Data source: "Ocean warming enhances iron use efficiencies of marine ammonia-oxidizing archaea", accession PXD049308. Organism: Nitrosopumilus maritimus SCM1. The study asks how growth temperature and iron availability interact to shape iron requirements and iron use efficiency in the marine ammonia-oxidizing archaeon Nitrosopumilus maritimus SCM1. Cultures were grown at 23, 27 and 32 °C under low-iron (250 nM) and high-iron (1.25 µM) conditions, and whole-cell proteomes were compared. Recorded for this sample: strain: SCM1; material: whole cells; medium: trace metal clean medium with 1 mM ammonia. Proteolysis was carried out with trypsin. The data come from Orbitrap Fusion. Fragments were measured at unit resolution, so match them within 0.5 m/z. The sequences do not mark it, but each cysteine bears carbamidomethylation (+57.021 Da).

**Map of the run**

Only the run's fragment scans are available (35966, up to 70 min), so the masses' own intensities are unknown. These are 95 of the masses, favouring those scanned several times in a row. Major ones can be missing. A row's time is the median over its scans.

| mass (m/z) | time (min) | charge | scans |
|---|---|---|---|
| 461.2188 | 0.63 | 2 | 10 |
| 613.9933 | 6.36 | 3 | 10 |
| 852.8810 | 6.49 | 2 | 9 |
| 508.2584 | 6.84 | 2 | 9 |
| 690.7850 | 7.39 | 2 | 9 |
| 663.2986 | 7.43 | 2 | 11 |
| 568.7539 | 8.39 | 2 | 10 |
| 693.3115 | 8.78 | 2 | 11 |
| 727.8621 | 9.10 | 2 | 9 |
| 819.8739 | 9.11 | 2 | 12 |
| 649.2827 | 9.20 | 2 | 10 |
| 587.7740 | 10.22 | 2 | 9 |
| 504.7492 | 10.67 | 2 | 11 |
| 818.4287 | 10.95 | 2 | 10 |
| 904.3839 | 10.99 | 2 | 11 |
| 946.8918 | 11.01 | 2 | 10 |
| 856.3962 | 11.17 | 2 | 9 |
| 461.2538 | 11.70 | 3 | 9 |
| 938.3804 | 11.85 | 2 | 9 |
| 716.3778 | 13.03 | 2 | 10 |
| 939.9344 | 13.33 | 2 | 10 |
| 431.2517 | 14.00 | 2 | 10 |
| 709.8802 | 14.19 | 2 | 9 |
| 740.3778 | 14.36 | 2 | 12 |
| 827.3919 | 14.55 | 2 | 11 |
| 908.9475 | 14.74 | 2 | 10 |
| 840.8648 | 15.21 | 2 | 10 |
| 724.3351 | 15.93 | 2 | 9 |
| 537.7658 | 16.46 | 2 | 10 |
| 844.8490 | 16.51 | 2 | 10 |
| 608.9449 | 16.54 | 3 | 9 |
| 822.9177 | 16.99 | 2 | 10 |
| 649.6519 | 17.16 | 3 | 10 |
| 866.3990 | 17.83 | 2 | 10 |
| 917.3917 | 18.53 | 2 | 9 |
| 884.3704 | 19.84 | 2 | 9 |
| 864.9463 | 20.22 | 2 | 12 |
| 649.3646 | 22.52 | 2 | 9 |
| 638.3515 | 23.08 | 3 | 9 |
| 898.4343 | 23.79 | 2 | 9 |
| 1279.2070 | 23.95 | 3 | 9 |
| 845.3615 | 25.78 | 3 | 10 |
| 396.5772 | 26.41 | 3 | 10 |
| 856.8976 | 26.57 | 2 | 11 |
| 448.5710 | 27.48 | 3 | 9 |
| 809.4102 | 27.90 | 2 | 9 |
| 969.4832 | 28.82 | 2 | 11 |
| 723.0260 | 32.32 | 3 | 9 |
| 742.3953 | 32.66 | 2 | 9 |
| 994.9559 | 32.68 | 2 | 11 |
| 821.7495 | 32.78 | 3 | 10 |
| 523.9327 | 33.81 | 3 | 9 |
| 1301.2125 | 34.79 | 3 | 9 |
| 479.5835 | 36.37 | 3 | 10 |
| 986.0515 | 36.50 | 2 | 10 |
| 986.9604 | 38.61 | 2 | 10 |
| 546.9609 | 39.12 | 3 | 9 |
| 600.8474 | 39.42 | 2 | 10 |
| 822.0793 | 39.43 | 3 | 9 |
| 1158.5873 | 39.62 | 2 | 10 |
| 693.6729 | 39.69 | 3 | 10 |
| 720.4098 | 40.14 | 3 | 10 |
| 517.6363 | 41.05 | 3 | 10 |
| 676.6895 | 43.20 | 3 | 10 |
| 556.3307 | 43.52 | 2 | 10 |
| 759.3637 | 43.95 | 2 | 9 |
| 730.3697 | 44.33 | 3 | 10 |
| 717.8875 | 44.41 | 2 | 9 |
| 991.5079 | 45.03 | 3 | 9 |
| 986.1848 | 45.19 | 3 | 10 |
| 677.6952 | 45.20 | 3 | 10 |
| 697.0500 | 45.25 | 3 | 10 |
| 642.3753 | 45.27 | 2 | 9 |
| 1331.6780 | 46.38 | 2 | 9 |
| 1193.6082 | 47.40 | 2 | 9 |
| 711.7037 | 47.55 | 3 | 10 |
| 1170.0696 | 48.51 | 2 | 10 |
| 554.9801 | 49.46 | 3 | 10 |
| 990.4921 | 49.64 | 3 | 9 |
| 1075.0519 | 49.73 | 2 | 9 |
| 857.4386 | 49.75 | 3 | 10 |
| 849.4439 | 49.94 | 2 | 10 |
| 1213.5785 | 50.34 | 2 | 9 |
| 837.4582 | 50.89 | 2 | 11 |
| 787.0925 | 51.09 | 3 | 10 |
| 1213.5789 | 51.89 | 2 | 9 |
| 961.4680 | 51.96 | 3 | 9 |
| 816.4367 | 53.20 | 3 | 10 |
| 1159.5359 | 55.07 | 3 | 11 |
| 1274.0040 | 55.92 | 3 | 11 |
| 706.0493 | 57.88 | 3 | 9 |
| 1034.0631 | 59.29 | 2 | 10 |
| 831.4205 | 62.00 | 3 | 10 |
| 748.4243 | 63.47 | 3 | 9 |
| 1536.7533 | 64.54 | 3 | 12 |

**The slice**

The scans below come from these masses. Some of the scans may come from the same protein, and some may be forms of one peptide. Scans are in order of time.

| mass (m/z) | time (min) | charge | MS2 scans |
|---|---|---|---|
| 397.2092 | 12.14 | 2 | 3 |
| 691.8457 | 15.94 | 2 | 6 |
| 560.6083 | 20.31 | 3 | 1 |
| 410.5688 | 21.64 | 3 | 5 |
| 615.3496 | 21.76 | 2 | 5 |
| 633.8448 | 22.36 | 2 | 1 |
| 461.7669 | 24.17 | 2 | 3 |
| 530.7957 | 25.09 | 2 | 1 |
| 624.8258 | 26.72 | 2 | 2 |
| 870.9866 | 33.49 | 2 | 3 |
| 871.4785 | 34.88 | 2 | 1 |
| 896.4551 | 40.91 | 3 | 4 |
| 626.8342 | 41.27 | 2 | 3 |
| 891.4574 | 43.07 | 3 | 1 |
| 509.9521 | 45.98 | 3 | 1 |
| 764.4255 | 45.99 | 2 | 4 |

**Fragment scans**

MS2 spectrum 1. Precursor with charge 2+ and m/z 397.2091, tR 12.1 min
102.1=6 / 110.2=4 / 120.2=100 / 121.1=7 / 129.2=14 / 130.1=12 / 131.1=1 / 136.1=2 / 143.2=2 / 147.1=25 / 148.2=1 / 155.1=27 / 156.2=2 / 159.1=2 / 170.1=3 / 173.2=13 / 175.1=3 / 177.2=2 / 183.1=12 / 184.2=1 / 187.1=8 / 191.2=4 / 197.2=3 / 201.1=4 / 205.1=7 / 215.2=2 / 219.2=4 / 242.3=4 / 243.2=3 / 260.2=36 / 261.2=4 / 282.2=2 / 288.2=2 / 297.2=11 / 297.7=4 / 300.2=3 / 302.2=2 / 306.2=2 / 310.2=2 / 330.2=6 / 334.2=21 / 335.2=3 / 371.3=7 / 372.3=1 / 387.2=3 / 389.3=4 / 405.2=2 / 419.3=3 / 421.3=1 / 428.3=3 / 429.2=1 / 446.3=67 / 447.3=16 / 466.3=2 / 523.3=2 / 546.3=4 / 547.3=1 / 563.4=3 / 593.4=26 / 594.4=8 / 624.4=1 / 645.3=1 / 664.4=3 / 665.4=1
Call: EAFGEIK
Certainty: 0.99
Fragment assignments: 102.1 (a1), 120.2 (imm. F), 129.2 (y1-H2O), 147.1 (y1), 173.2 (a2), 183.1 (b2-H2O), 201.1 (b2), 242.3 (y2-H2O), 260.2 (y2), 297.2 (y5^2+), 330.2 (b3-H2O), 371.3 (y3-H2O), 387.2 (b4-H2O), 389.3 (y3), 428.3 (y4-H2O), 446.3 (y4), 447.3 (y4 isotope), 593.4 (y5), 594.4 (y5 isotope), 664.4 (y6), 665.4 (y6 isotope)

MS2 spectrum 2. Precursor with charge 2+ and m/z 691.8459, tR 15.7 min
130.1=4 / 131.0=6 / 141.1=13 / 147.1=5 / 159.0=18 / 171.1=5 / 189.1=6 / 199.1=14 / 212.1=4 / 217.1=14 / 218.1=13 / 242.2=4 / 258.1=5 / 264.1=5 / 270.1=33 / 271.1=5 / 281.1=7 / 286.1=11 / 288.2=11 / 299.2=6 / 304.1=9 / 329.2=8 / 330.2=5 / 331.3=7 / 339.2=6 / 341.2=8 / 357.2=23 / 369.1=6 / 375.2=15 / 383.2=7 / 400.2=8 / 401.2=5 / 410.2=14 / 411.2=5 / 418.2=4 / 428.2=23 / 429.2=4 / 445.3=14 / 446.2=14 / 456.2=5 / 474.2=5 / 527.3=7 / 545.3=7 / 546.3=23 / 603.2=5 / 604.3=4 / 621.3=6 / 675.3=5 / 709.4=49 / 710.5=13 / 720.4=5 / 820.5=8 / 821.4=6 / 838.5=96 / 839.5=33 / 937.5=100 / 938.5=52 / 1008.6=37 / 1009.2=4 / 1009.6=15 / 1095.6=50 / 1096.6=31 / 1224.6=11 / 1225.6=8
Call: ASESAVEYTNLAK
Certainty: 0.99
Fragment assignments: 130.1 (y1-NH3), 131.0 (a2), 141.1 (b2-H2O), 147.1 (y1), 159.0 (b2), 218.1 (y2), 270.1 (b3-H2O), 288.2 (b3), 331.3 (y3), 357.2 (b4-H2O), 375.2 (b4), 418.2 (a5), 428.2 (b5-H2O or y4-NH3), 445.3 (y4), 446.2 (b5), 527.3 (b6-H2O), 545.3 (b6), 546.3 (y5), 709.4 (y6), 710.5 (y6 isotope), 820.5 (y7-H2O), 838.5 (y7), 839.5 (y7 isotope), 937.5 (y8), 1008.6 (y9), 1095.6 (y10), 1096.6 (y10 isotope), 1224.6 (y11), 1225.6 (y11 isotope)

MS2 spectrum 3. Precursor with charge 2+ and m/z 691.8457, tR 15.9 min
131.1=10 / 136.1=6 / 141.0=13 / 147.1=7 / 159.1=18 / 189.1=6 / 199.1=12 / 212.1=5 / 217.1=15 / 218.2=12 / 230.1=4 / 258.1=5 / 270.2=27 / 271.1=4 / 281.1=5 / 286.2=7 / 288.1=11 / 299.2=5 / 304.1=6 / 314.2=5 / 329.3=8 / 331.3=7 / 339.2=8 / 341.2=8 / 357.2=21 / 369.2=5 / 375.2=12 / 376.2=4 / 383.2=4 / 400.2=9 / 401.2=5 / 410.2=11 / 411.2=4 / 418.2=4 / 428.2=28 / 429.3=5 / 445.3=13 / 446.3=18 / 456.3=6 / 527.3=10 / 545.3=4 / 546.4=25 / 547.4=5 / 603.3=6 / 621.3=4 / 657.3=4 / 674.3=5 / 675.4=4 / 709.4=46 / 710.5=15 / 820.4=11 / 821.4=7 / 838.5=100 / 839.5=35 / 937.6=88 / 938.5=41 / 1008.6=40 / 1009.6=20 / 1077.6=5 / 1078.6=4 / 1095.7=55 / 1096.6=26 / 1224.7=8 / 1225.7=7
Same precursor as scan 2 and at about the same time. Shared peaks include that scan's y4, y5, y6, y7, y8, y9, y10 and y11.
Call: ASESAVEYTNLAK
Certainty: 0.99
Fragment assignments: 131.1 (a2), 136.1 (imm. Y), 141.0 (b2-H2O), 147.1 (y1), 159.1 (b2), 218.2 (y2), 270.2 (b3-H2O), 288.1 (b3), 314.2 (y3-NH3), 331.3 (y3), 357.2 (b4-H2O), 375.2 (b4), 376.2 (b4 isotope), 418.2 (a5), 428.2 (b5-H2O), 429.3 (b5-H2O isotope), 445.3 (y4), 446.3 (b5), 527.3 (b6-H2O), 545.3 (b6), 546.4 (y5), 547.4 (y5 isotope), 657.3 (b7-NH3), 674.3 (b7), 709.4 (y6), 710.5 (y6 isotope), 820.4 (y7-H2O), 838.5 (y7), 839.5 (y7 isotope), 937.6 (y8), 1008.6 (y9), 1009.6 (y9 isotope), 1077.6 (y10-H2O), 1095.7 (y10), 1096.6 (y10 isotope), 1224.7 (y11), 1225.7 (y11 isotope)

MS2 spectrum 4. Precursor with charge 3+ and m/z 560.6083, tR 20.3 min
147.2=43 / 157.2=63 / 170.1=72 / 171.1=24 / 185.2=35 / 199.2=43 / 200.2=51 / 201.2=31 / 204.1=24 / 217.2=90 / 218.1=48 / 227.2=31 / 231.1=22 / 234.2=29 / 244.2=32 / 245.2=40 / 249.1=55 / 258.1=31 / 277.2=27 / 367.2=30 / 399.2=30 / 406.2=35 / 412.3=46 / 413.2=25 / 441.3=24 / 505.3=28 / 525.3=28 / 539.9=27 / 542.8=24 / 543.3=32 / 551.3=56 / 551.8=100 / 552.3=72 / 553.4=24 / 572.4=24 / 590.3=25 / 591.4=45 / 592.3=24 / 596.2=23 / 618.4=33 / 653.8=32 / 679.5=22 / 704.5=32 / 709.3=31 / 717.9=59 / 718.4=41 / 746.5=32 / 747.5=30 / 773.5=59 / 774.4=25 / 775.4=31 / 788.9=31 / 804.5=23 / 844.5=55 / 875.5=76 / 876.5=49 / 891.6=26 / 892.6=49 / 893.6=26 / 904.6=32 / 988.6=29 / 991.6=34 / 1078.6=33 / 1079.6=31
Call: NMENLSSTHISVYGK
Certainty: 0.90
Fragment assignments: 147.2 (y1), 204.1 (y2), 277.2 (y5^2+), 367.2 (y3), 539.9 (y10^2+), 596.2 (y11^2+), 717.9 (y13^2+), 904.6 (y8), 991.6 (y9), 1078.6 (y10)

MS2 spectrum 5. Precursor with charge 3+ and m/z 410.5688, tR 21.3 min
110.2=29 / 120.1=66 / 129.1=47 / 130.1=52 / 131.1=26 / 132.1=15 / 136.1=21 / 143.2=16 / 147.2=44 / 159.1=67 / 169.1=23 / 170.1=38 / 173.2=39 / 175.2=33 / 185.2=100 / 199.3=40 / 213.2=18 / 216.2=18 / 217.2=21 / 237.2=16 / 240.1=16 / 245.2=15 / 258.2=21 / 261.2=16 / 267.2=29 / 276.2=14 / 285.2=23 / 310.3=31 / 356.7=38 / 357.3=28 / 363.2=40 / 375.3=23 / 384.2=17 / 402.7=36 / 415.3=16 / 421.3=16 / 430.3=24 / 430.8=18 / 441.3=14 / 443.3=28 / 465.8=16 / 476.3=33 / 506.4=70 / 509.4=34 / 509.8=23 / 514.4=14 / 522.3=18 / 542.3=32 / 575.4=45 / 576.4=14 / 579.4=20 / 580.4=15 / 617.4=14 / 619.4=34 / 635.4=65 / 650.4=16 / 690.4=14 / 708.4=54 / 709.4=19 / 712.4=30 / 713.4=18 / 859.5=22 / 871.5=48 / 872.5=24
Call: LVSAFHVISEK
Certainty: 0.99
Fragment assignments: 110.2 (imm. H), 120.1 (imm. F), 129.1 (y1-H2O), 147.2 (y1), 185.2 (a2), 213.2 (b2), 258.2 (y2-H2O), 276.2 (y2), 356.7 (y6^2+), 363.2 (y3), 430.3 (y7^2+), 465.8 (y8^2+), 476.3 (y4), 509.4 (y9^2+), 542.3 (b10^2+), 575.4 (y5), 576.4 (y5 isotope), 712.4 (y6), 713.4 (y6 isotope), 859.5 (y7)

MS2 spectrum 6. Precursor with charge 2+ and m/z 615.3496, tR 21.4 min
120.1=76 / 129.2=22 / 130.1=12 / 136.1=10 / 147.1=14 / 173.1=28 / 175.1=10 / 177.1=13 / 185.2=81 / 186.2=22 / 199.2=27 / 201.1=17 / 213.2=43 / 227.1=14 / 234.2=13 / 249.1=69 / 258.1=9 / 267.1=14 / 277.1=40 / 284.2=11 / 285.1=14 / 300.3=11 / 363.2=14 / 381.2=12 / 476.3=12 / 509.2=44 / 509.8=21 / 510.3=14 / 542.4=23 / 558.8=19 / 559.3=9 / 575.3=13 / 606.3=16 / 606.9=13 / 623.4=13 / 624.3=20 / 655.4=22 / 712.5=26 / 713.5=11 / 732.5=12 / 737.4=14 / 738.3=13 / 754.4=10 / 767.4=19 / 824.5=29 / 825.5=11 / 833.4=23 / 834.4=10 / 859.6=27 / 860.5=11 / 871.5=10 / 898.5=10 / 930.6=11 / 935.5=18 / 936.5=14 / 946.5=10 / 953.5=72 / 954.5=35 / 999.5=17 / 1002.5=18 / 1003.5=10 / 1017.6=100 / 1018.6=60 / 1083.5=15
The same neutral mass as scan 5, at another charge and at about the same time. Recurring here: scan 5's b2, y1, y3, y4, y5, y6, y7 and y9^2+.
Call: LVSAFHVISEK
Certainty: 0.99
Fragment assignments: 120.1 (imm. F), 129.2 (y1-H2O), 147.1 (y1), 185.2 (a2), 213.2 (b2), 300.3 (b3), 363.2 (y3), 476.3 (y4), 509.2 (y9^2+), 558.8 (y10^2+), 575.3 (y5), 606.3 (precursor-H2O^2+), 655.4 (b6), 712.5 (y6), 713.5 (y6 isotope), 754.4 (b7), 859.6 (y7), 860.5 (y7 isotope), 930.6 (y8), 1017.6 (y9), 1018.6 (y9 isotope), 1083.5 (b10)

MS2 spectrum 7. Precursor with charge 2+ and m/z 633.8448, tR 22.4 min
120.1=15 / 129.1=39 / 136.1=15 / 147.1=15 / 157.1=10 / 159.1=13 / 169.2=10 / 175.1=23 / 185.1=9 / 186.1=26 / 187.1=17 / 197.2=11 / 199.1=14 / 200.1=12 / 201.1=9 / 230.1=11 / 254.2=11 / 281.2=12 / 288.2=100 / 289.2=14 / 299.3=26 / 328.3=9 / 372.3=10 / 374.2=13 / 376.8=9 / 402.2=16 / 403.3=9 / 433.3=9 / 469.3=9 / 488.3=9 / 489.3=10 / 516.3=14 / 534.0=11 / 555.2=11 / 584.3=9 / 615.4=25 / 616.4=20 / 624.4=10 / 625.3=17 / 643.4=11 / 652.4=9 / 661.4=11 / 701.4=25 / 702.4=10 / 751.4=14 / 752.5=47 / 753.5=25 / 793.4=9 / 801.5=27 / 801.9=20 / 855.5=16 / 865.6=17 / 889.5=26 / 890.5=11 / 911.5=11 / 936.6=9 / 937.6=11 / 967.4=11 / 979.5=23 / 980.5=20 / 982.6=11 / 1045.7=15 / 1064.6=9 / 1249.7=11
Call: GENTLHVIDLR
Certainty: 0.99
Fragment assignments: 157.1 (y1-H2O), 159.1 (a2), 169.2 (b2-H2O), 175.1 (y1), 187.1 (b2), 288.2 (y2), 374.2 (a4), 402.2 (b4), 403.3 (y3), 516.3 (y4), 615.4 (y5), 652.4 (b6), 751.4 (b7), 752.5 (y6), 753.5 (y6 isotope), 865.6 (y7), 979.5 (b9), 1064.6 (a10)

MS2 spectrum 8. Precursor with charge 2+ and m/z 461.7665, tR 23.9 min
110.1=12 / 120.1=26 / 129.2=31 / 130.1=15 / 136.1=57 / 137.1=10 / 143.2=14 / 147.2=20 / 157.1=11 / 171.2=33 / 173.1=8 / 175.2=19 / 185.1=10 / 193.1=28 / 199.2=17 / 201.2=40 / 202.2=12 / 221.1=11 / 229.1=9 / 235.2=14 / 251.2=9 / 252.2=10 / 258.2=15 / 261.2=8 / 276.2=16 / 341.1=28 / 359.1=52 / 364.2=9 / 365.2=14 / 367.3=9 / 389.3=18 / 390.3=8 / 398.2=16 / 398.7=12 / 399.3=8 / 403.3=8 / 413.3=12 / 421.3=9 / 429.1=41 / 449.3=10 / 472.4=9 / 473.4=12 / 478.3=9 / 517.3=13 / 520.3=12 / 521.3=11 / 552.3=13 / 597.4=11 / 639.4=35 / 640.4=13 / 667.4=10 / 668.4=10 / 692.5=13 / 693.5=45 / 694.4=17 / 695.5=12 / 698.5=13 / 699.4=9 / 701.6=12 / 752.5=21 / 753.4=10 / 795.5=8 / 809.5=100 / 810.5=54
Call: IGLSYLEK
Certainty: 0.99
Fragment assignments: 129.2 (y1-H2O), 136.1 (imm. Y), 143.2 (a2), 147.2 (y1), 171.2 (b2), 258.2 (y2-H2O), 276.2 (y2), 389.3 (y3), 552.3 (y4), 639.4 (y5), 640.4 (y5 isotope), 752.5 (y6), 753.4 (y6 isotope), 809.5 (y7), 810.5 (y7 isotope)

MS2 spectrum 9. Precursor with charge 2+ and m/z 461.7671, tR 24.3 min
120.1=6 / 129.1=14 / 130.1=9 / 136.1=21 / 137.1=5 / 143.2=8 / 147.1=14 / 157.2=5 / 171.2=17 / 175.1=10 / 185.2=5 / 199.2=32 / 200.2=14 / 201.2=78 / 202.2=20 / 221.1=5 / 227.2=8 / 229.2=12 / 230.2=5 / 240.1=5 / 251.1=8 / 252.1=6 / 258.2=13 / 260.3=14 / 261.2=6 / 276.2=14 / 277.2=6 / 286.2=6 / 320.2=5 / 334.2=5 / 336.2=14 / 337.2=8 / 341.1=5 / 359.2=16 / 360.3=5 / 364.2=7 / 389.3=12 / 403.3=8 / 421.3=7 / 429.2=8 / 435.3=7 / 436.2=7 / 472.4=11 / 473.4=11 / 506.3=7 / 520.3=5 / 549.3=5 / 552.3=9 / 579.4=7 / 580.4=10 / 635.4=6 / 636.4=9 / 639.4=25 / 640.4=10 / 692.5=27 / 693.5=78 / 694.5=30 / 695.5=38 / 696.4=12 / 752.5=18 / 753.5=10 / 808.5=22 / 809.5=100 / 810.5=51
The same precursor as scan 8 and at about the same time. The peaks in common include that scan's b2, y1, y2, y3, y4, y5, y6 and y7.
Call: IGLSYLEK
Certainty: 0.99
Fragment assignments: 129.1 (y1-H2O), 136.1 (imm. Y), 143.2 (a2), 147.1 (y1), 171.2 (b2), 258.2 (y2-H2O), 276.2 (y2), 320.2 (y5^2+), 389.3 (y3), 506.3 (a5), 552.3 (y4), 639.4 (y5), 640.4 (y5 isotope), 752.5 (y6), 753.5 (y6 isotope), 809.5 (y7), 810.5 (y7 isotope)

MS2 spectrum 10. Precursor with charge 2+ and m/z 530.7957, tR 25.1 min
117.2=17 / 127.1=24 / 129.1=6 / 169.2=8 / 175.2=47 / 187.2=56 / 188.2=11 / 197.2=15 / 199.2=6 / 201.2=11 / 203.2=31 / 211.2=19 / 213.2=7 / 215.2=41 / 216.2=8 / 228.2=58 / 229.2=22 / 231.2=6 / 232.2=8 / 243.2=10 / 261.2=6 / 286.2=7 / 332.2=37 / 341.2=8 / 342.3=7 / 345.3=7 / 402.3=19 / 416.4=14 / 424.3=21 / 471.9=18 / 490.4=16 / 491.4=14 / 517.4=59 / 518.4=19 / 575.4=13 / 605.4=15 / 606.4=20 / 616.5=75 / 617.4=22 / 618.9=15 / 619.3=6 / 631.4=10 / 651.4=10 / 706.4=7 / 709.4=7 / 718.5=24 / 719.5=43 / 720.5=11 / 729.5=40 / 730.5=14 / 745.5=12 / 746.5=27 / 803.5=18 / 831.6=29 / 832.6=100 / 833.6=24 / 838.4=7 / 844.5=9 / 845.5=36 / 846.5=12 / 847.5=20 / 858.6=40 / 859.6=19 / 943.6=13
Call: AMEIVTAIGR
Certainty: 0.99
Fragment assignments: 175.2 (y1 or a2), 203.2 (b2), 215.2 (y2-NH3), 232.2 (y2), 332.2 (b3), 345.3 (y3), 416.4 (y4), 517.4 (y5), 518.4 (y5 isotope), 616.5 (y6), 617.4 (y6 isotope), 729.5 (y7), 730.5 (y7 isotope), 858.6 (y8), 859.6 (y8 isotope)

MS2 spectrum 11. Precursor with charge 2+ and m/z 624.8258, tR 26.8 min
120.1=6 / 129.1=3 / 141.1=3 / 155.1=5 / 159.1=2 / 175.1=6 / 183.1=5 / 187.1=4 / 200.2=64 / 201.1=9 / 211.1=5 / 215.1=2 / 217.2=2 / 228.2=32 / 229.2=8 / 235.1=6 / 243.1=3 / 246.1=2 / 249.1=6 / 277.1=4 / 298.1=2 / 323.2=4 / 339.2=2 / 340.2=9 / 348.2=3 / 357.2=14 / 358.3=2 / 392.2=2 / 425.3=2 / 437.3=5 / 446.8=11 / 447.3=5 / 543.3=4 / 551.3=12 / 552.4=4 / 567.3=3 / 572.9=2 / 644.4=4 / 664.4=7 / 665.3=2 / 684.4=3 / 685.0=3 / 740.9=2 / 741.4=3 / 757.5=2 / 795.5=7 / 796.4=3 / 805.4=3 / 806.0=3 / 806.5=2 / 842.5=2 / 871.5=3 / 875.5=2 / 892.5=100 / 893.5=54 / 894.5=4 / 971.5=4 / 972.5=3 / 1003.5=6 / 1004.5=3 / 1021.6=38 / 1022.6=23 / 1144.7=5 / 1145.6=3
Call: NIEPMINYVR
Certainty: 0.99
Fragment assignments: 175.1 (y1), 200.2 (a2), 211.1 (b2-NH3), 228.2 (b2), 339.2 (b3-H2O), 340.2 (b3-NH3), 357.2 (b3), 358.3 (b3 isotope), 446.8 (y7^2+), 551.3 (y4), 552.4 (y4 isotope), 567.3 (b5-H2O), 664.4 (y5), 665.3 (y5 isotope), 875.5 (y7-NH3), 892.5 (y7), 893.5 (y7 isotope), 1003.5 (y8-H2O), 1021.6 (y8), 1022.6 (y8 isotope)

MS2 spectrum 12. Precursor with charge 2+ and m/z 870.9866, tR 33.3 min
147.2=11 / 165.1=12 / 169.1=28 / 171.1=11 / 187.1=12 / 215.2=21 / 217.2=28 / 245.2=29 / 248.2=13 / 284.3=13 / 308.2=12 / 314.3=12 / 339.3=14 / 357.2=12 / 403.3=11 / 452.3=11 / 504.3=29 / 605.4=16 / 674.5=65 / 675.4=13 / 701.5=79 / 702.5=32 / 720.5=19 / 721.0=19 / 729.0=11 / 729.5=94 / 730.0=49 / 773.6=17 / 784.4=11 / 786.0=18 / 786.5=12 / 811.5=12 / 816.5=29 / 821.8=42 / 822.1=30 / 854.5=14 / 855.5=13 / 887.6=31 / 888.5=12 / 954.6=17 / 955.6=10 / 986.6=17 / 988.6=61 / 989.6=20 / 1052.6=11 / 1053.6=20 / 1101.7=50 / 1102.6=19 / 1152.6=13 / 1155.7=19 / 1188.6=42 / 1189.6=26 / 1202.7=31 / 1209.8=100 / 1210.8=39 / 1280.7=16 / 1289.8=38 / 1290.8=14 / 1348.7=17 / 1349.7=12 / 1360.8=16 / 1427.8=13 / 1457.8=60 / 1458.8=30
Call: GLLPASTLTNVGITGNGR
Certainty: 0.99
Fragment assignments: 171.1 (b2), 215.2 (y2-NH3), 284.3 (b3), 403.3 (y4), 452.3 (b5), 504.3 (y5), 674.5 (y7), 675.4 (y7 isotope), 729.5 (y15^2+), 773.6 (y8), 786.0 (y16^2+), 854.5 (b9), 887.6 (y9), 888.5 (y9 isotope), 988.6 (y10), 989.6 (y10 isotope), 1101.7 (y11), 1102.6 (y11 isotope), 1202.7 (y12), 1289.8 (y13), 1290.8 (y13 isotope), 1360.8 (y14), 1457.8 (y15), 1458.8 (y15 isotope)

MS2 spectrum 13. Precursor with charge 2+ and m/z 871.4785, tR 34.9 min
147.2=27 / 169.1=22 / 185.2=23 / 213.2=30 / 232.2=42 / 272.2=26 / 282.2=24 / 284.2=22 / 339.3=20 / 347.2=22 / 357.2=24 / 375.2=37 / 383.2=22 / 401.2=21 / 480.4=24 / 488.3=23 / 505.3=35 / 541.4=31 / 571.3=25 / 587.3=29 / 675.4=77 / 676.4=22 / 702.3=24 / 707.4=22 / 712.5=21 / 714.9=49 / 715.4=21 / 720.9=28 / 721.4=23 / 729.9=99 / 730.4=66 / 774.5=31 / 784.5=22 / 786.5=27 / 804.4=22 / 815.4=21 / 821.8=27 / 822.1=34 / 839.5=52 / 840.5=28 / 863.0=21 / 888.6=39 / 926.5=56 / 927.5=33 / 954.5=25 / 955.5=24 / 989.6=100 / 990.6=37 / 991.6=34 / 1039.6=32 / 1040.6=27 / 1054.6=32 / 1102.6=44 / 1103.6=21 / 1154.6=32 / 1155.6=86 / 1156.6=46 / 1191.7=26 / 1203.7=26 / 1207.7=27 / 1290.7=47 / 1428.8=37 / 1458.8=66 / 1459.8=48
Against scan 12, this peptide measures about 0.98 Da heavier. The peaks in common include scan 12's b3, y15^2+ and y16^2+.
Call: GLLPASTLTNVGITGN(+0.98)GR
Certainty: 0.98
Fragment assignments: 232.2 (y2), 284.2 (b3), 347.2 (y3), 488.3 (y5-NH3), 505.3 (y5), 675.4 (y7), 676.4 (y7 isotope), 720.9 (y15-H2O^2+), 729.9 (y15^2+), 774.5 (y8), 786.5 (y16^2+), 888.6 (y9), 989.6 (y10), 990.6 (y10 isotope), 1102.6 (y11), 1103.6 (y11 isotope), 1203.7 (y12), 1290.7 (y13), 1458.8 (y15), 1459.8 (y15 isotope)

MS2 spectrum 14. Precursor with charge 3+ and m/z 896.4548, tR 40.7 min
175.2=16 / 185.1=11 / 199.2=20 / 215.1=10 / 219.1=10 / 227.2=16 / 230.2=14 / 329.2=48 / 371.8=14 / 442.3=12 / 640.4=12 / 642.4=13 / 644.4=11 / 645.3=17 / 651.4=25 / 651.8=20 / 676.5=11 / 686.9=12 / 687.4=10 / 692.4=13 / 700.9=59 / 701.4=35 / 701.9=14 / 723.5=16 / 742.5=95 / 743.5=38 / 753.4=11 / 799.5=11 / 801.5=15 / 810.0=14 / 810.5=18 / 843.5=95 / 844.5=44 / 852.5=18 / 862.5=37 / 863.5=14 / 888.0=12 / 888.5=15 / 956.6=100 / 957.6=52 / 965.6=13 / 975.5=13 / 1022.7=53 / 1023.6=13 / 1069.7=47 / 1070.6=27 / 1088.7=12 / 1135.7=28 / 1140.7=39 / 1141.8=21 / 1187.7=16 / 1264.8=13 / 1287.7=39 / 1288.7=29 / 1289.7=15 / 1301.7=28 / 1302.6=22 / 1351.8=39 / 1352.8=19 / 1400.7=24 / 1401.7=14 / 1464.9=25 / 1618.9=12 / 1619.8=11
Call: ILSDHFSNTDGNVFAIITPQQVDR
Certainty: 0.90
Fragment assignments: 175.2 (y1), 227.2 (b2), 371.8 (y6^2+), 642.4 (b12-H2O^2+), 644.4 (y11^2+), 645.3 (y5), 651.4 (b12^2+), 700.9 (b13^2+), 742.5 (y6), 743.5 (y6 isotope), 810.0 (b15^2+), 843.5 (y7), 844.5 (y7 isotope), 956.6 (y8), 957.6 (y8 isotope), 1069.7 (y9), 1070.6 (y9 isotope), 1140.7 (y10), 1141.8 (y10 isotope), 1187.7 (b11 or y21^2+), 1287.7 (y11), 1288.7 (y11 isotope), 1301.7 (b12), 1302.6 (b12 isotope), 1400.7 (b13), 1401.7 (b13 isotope), 1618.9 (b15), 1619.8 (b15 isotope)

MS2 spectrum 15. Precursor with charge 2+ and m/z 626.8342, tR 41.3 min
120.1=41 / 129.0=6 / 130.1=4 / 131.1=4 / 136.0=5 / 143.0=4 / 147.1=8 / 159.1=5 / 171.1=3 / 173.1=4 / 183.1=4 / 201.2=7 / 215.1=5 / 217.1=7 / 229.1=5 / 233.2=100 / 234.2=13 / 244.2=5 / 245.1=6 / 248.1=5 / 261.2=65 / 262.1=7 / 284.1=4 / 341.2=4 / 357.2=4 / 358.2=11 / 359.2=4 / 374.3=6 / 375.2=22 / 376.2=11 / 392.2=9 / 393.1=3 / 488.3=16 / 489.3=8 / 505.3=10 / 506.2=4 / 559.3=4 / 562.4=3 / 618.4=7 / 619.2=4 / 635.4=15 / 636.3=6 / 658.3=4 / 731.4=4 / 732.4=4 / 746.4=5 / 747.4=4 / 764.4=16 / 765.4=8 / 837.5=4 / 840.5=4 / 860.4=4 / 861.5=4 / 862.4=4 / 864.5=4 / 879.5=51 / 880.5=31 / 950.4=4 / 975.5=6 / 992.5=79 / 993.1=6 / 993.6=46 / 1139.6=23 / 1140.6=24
Call: IFLDEFLNNK
Certainty: 0.99
Fragment assignments: 120.1 (imm. F), 129.0 (y1-H2O), 147.1 (y1), 233.2 (a2), 261.2 (y2 or b2), 358.2 (y3-NH3), 359.2 (y3-NH3 isotope), 374.3 (b3), 375.2 (y3), 488.3 (y4), 489.3 (b4), 635.4 (y5), 636.3 (y5 isotope), 746.4 (y6-H2O), 764.4 (y6), 765.4 (b6), 860.4 (b7-H2O), 879.5 (y7), 880.5 (y7 isotope), 992.5 (y8), 1139.6 (y9)

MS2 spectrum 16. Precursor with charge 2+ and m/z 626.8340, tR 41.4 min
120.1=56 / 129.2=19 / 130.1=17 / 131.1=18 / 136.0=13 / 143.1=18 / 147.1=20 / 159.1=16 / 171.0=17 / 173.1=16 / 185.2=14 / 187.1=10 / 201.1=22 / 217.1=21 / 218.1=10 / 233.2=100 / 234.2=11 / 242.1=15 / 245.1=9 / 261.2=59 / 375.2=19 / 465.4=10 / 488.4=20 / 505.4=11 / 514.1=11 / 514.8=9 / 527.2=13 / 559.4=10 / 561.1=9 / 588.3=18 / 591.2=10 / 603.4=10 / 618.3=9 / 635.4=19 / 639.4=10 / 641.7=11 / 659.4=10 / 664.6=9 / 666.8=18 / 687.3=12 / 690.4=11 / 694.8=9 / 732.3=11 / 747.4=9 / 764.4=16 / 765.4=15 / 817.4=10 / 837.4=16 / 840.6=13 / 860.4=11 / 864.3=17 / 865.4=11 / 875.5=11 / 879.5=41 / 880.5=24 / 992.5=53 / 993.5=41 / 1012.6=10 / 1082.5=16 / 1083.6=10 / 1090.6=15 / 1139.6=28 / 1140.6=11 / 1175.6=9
Same precursor as scan 15 and at about the same time. The peaks in common include scan 15's y1, y3, y4, y5, y6, y7, y8 and y9.
Call: IFLDEFLNNK
Certainty: 0.99
Fragment assignments: 120.1 (imm. F), 129.2 (y1-H2O), 147.1 (y1), 233.2 (a2), 261.2 (y2 or b2), 375.2 (y3), 488.4 (y4), 635.4 (y5), 747.4 (b6-H2O or y6-NH3), 764.4 (y6), 860.4 (b7-H2O), 879.5 (y7), 880.5 (y7 isotope), 992.5 (y8), 993.5 (y8 isotope), 1139.6 (y9), 1140.6 (y9 isotope)

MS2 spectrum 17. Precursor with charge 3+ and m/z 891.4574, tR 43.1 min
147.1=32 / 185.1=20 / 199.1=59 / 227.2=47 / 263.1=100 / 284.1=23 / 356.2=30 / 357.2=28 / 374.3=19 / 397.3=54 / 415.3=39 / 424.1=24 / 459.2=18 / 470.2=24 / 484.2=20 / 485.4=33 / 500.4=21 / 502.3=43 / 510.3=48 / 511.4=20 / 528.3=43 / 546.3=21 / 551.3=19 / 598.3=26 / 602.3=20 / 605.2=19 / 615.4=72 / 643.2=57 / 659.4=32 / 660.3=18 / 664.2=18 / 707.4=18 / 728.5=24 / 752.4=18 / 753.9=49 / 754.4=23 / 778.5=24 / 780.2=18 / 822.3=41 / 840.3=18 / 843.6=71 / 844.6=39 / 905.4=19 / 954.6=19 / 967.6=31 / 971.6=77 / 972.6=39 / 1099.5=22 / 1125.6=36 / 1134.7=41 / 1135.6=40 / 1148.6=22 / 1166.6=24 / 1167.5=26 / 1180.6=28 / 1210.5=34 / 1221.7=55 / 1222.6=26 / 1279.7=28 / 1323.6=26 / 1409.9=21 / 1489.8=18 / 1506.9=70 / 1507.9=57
Call: IITSIMYEQSPSTSYQDILQQVK
Certainty: 0.99
Fragment assignments: 147.1 (y1), 199.1 (a2), 227.2 (b2), 356.2 (y3-H2O), 374.3 (y3), 415.3 (b4), 484.2 (y4-H2O), 500.4 (a5), 502.3 (y4), 510.3 (b5-H2O), 511.4 (b5-H2O isotope), 528.3 (b5), 598.3 (y5-NH3), 615.4 (y5), 659.4 (b6), 660.3 (b6 isotope), 728.5 (y6), 753.9 (y13^2+), 822.3 (b7), 843.6 (y7), 844.6 (y7 isotope), 954.6 (y8-NH3), 971.6 (y8), 972.6 (y8 isotope), 1134.7 (y9), 1148.6 (b10-H2O), 1166.6 (b10), 1221.7 (y10), 1222.6 (y10 isotope), 1409.9 (y12), 1506.9 (y13), 1507.9 (y13 isotope)

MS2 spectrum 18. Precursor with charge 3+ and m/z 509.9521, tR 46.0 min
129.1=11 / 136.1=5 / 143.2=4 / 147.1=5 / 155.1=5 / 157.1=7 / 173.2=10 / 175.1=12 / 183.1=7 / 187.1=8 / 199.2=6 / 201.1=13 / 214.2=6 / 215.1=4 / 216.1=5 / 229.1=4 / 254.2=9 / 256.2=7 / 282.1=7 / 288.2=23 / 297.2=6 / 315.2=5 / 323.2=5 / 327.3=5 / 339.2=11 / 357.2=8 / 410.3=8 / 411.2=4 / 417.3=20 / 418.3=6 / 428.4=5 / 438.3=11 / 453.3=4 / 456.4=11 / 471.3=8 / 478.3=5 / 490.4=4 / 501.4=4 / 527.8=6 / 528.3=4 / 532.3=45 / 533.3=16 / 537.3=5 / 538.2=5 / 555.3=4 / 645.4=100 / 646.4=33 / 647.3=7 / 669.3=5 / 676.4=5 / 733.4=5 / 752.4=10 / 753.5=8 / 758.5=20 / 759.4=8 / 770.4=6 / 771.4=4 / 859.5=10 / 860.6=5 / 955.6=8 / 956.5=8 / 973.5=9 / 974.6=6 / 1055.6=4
Call: EAVGVVNTLIDEIR
Certainty: 0.99
Fragment assignments: 173.2 (a2), 175.1 (y1), 183.1 (b2-H2O), 201.1 (b2), 282.1 (b3-H2O), 288.2 (y2), 323.2 (y5^2+), 339.2 (b4-H2O), 357.2 (b4), 417.3 (y3), 418.3 (y3 isotope), 438.3 (b5-H2O), 456.4 (b5), 532.3 (y4), 533.3 (y4 isotope), 555.3 (b6), 645.4 (y5), 646.4 (y5 isotope), 669.3 (b7), 752.4 (b8-H2O), 758.5 (y6), 759.4 (y6 isotope), 770.4 (b8), 771.4 (b8 isotope), 859.5 (y7), 860.6 (y7 isotope), 956.5 (y8-NH3), 973.5 (y8), 974.6 (y8 isotope), 1055.6 (y9-NH3)

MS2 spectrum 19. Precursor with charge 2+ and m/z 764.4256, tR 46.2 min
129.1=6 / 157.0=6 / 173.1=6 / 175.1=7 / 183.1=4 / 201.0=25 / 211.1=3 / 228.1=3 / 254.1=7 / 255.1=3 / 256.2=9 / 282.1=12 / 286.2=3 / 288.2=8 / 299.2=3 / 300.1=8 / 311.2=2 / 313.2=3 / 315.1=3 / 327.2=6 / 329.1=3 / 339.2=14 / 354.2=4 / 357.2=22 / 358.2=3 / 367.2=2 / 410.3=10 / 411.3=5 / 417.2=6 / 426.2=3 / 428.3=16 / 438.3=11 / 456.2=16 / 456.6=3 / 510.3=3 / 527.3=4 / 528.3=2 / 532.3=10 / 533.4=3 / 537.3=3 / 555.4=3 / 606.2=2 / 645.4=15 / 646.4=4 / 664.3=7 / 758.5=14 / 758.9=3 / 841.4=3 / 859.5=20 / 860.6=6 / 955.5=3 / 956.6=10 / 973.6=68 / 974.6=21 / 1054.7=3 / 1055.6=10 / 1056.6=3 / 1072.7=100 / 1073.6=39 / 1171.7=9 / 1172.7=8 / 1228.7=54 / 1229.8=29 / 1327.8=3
The same neutral mass as scan 18, in a different charge state and at about the same time. The peaks in common include that scan's y1, y2, y3, y4, y5, y6, y7 and y8.
Call: EAVGVVNTLIDEIR
Certainty: 0.99
Fragment assignments: 157.0 (y1-H2O), 173.1 (a2), 175.1 (y1), 183.1 (b2-H2O), 201.0 (b2), 282.1 (b3-H2O), 288.2 (y2), 300.1 (b3), 329.1 (a4), 339.2 (b4-H2O), 357.2 (b4), 358.2 (b4 isotope), 417.2 (y3), 428.3 (a5), 438.3 (b5-H2O), 456.2 (b5), 527.3 (a6), 532.3 (y4), 533.4 (y4 isotope), 537.3 (b6-H2O), 555.4 (b6), 645.4 (y5), 646.4 (y5 isotope), 664.3 (y12^2+), 758.5 (y6), 841.4 (y7-H2O), 859.5 (y7), 860.6 (y7 isotope), 955.5 (y8-H2O), 956.6 (y8-NH3), 973.6 (y8), 974.6 (y8 isotope), 1054.7 (y9-H2O), 1055.6 (y9-NH3), 1056.6 (y9-NH3 isotope), 1072.7 (y9), 1073.6 (y9 isotope), 1171.7 (y10), 1228.7 (y11), 1229.8 (y11 isotope), 1327.8 (y12)

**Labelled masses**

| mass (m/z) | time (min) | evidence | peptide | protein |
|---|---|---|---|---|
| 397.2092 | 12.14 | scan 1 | EAFGEIK | NADP oxidoreductase coenzyme F420-dependent (A9A1V5) |
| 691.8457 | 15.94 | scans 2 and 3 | ASESAVEYTNLAK | NADP oxidoreductase coenzyme F420-dependent (A9A1V5) |
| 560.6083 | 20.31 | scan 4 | NMENLSSTHISVYGK | KH type 1 domain protein (A9A3P3) |
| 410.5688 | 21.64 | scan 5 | LVSAFHVISEK | NADP oxidoreductase coenzyme F420-dependent (A9A1V5) |
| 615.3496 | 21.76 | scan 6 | LVSAFHVISEK | NADP oxidoreductase coenzyme F420-dependent (A9A1V5) |
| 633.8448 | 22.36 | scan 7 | GENTLHVIDLR | KH type 1 domain protein (A9A3P3) |
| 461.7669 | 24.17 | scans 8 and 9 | IGLSYLEK | Thymidylate synthase complementing protein ThyX (A9A4A5) |
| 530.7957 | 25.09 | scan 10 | AMEIVTAIGR | KH type 1 domain protein (A9A3P3) |
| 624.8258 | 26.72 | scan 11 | NIEPMINYVR | Thymidylate synthase complementing protein ThyX (A9A4A5) |
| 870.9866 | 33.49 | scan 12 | GLLPASTLTNVGITGNGR | Thymidylate synthase complementing protein ThyX (A9A4A5) |
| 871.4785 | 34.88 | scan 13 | GLLPASTLTNVGITGN(+0.98)GR | Thymidylate synthase complementing protein ThyX (A9A4A5) |
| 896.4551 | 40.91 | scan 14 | ILSDHFSNTDGNVFAIITPQQVDR | Thymidylate synthase complementing protein ThyX (A9A4A5) |
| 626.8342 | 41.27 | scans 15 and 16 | IFLDEFLNNK | Thymidylate synthase complementing protein ThyX (A9A4A5) |
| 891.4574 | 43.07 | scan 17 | IITSIMYEQSPSTSYQDILQQVK | Thymidylate synthase complementing protein ThyX (A9A4A5) |
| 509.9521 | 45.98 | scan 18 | EAVGVVNTLIDEIR | NADP oxidoreductase coenzyme F420-dependent (A9A1V5) |
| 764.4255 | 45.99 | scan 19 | EAVGVVNTLIDEIR | NADP oxidoreductase coenzyme F420-dependent (A9A1V5) |

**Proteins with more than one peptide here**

- Scans 1, 2, 3, 5, 6, 18 and 19: 4 peptides of NADP oxidoreductase coenzyme F420-dependent (Nmar_0180, A9A1V5). These scans cover residues 36-55, 139-149 and 170-183 of its 223 residues.
- Scans 4, 7 and 10: 3 peptides of KH type 1 domain protein (Nmar_1409, A9A3P3). These scans cover residues 61-70, 83-93 and 120-134 of its 190 residues.
- Scans 8, 9, 11, 12, 13, 14, 15, 16 and 17: 6 peptides of Thymidylate synthase complementing protein ThyX (Nmar_0698, A9A4A5). These scans cover residues 18-41, 58-67, 112-119, 165-174, 225-242 and 333-355 of its 545 residues.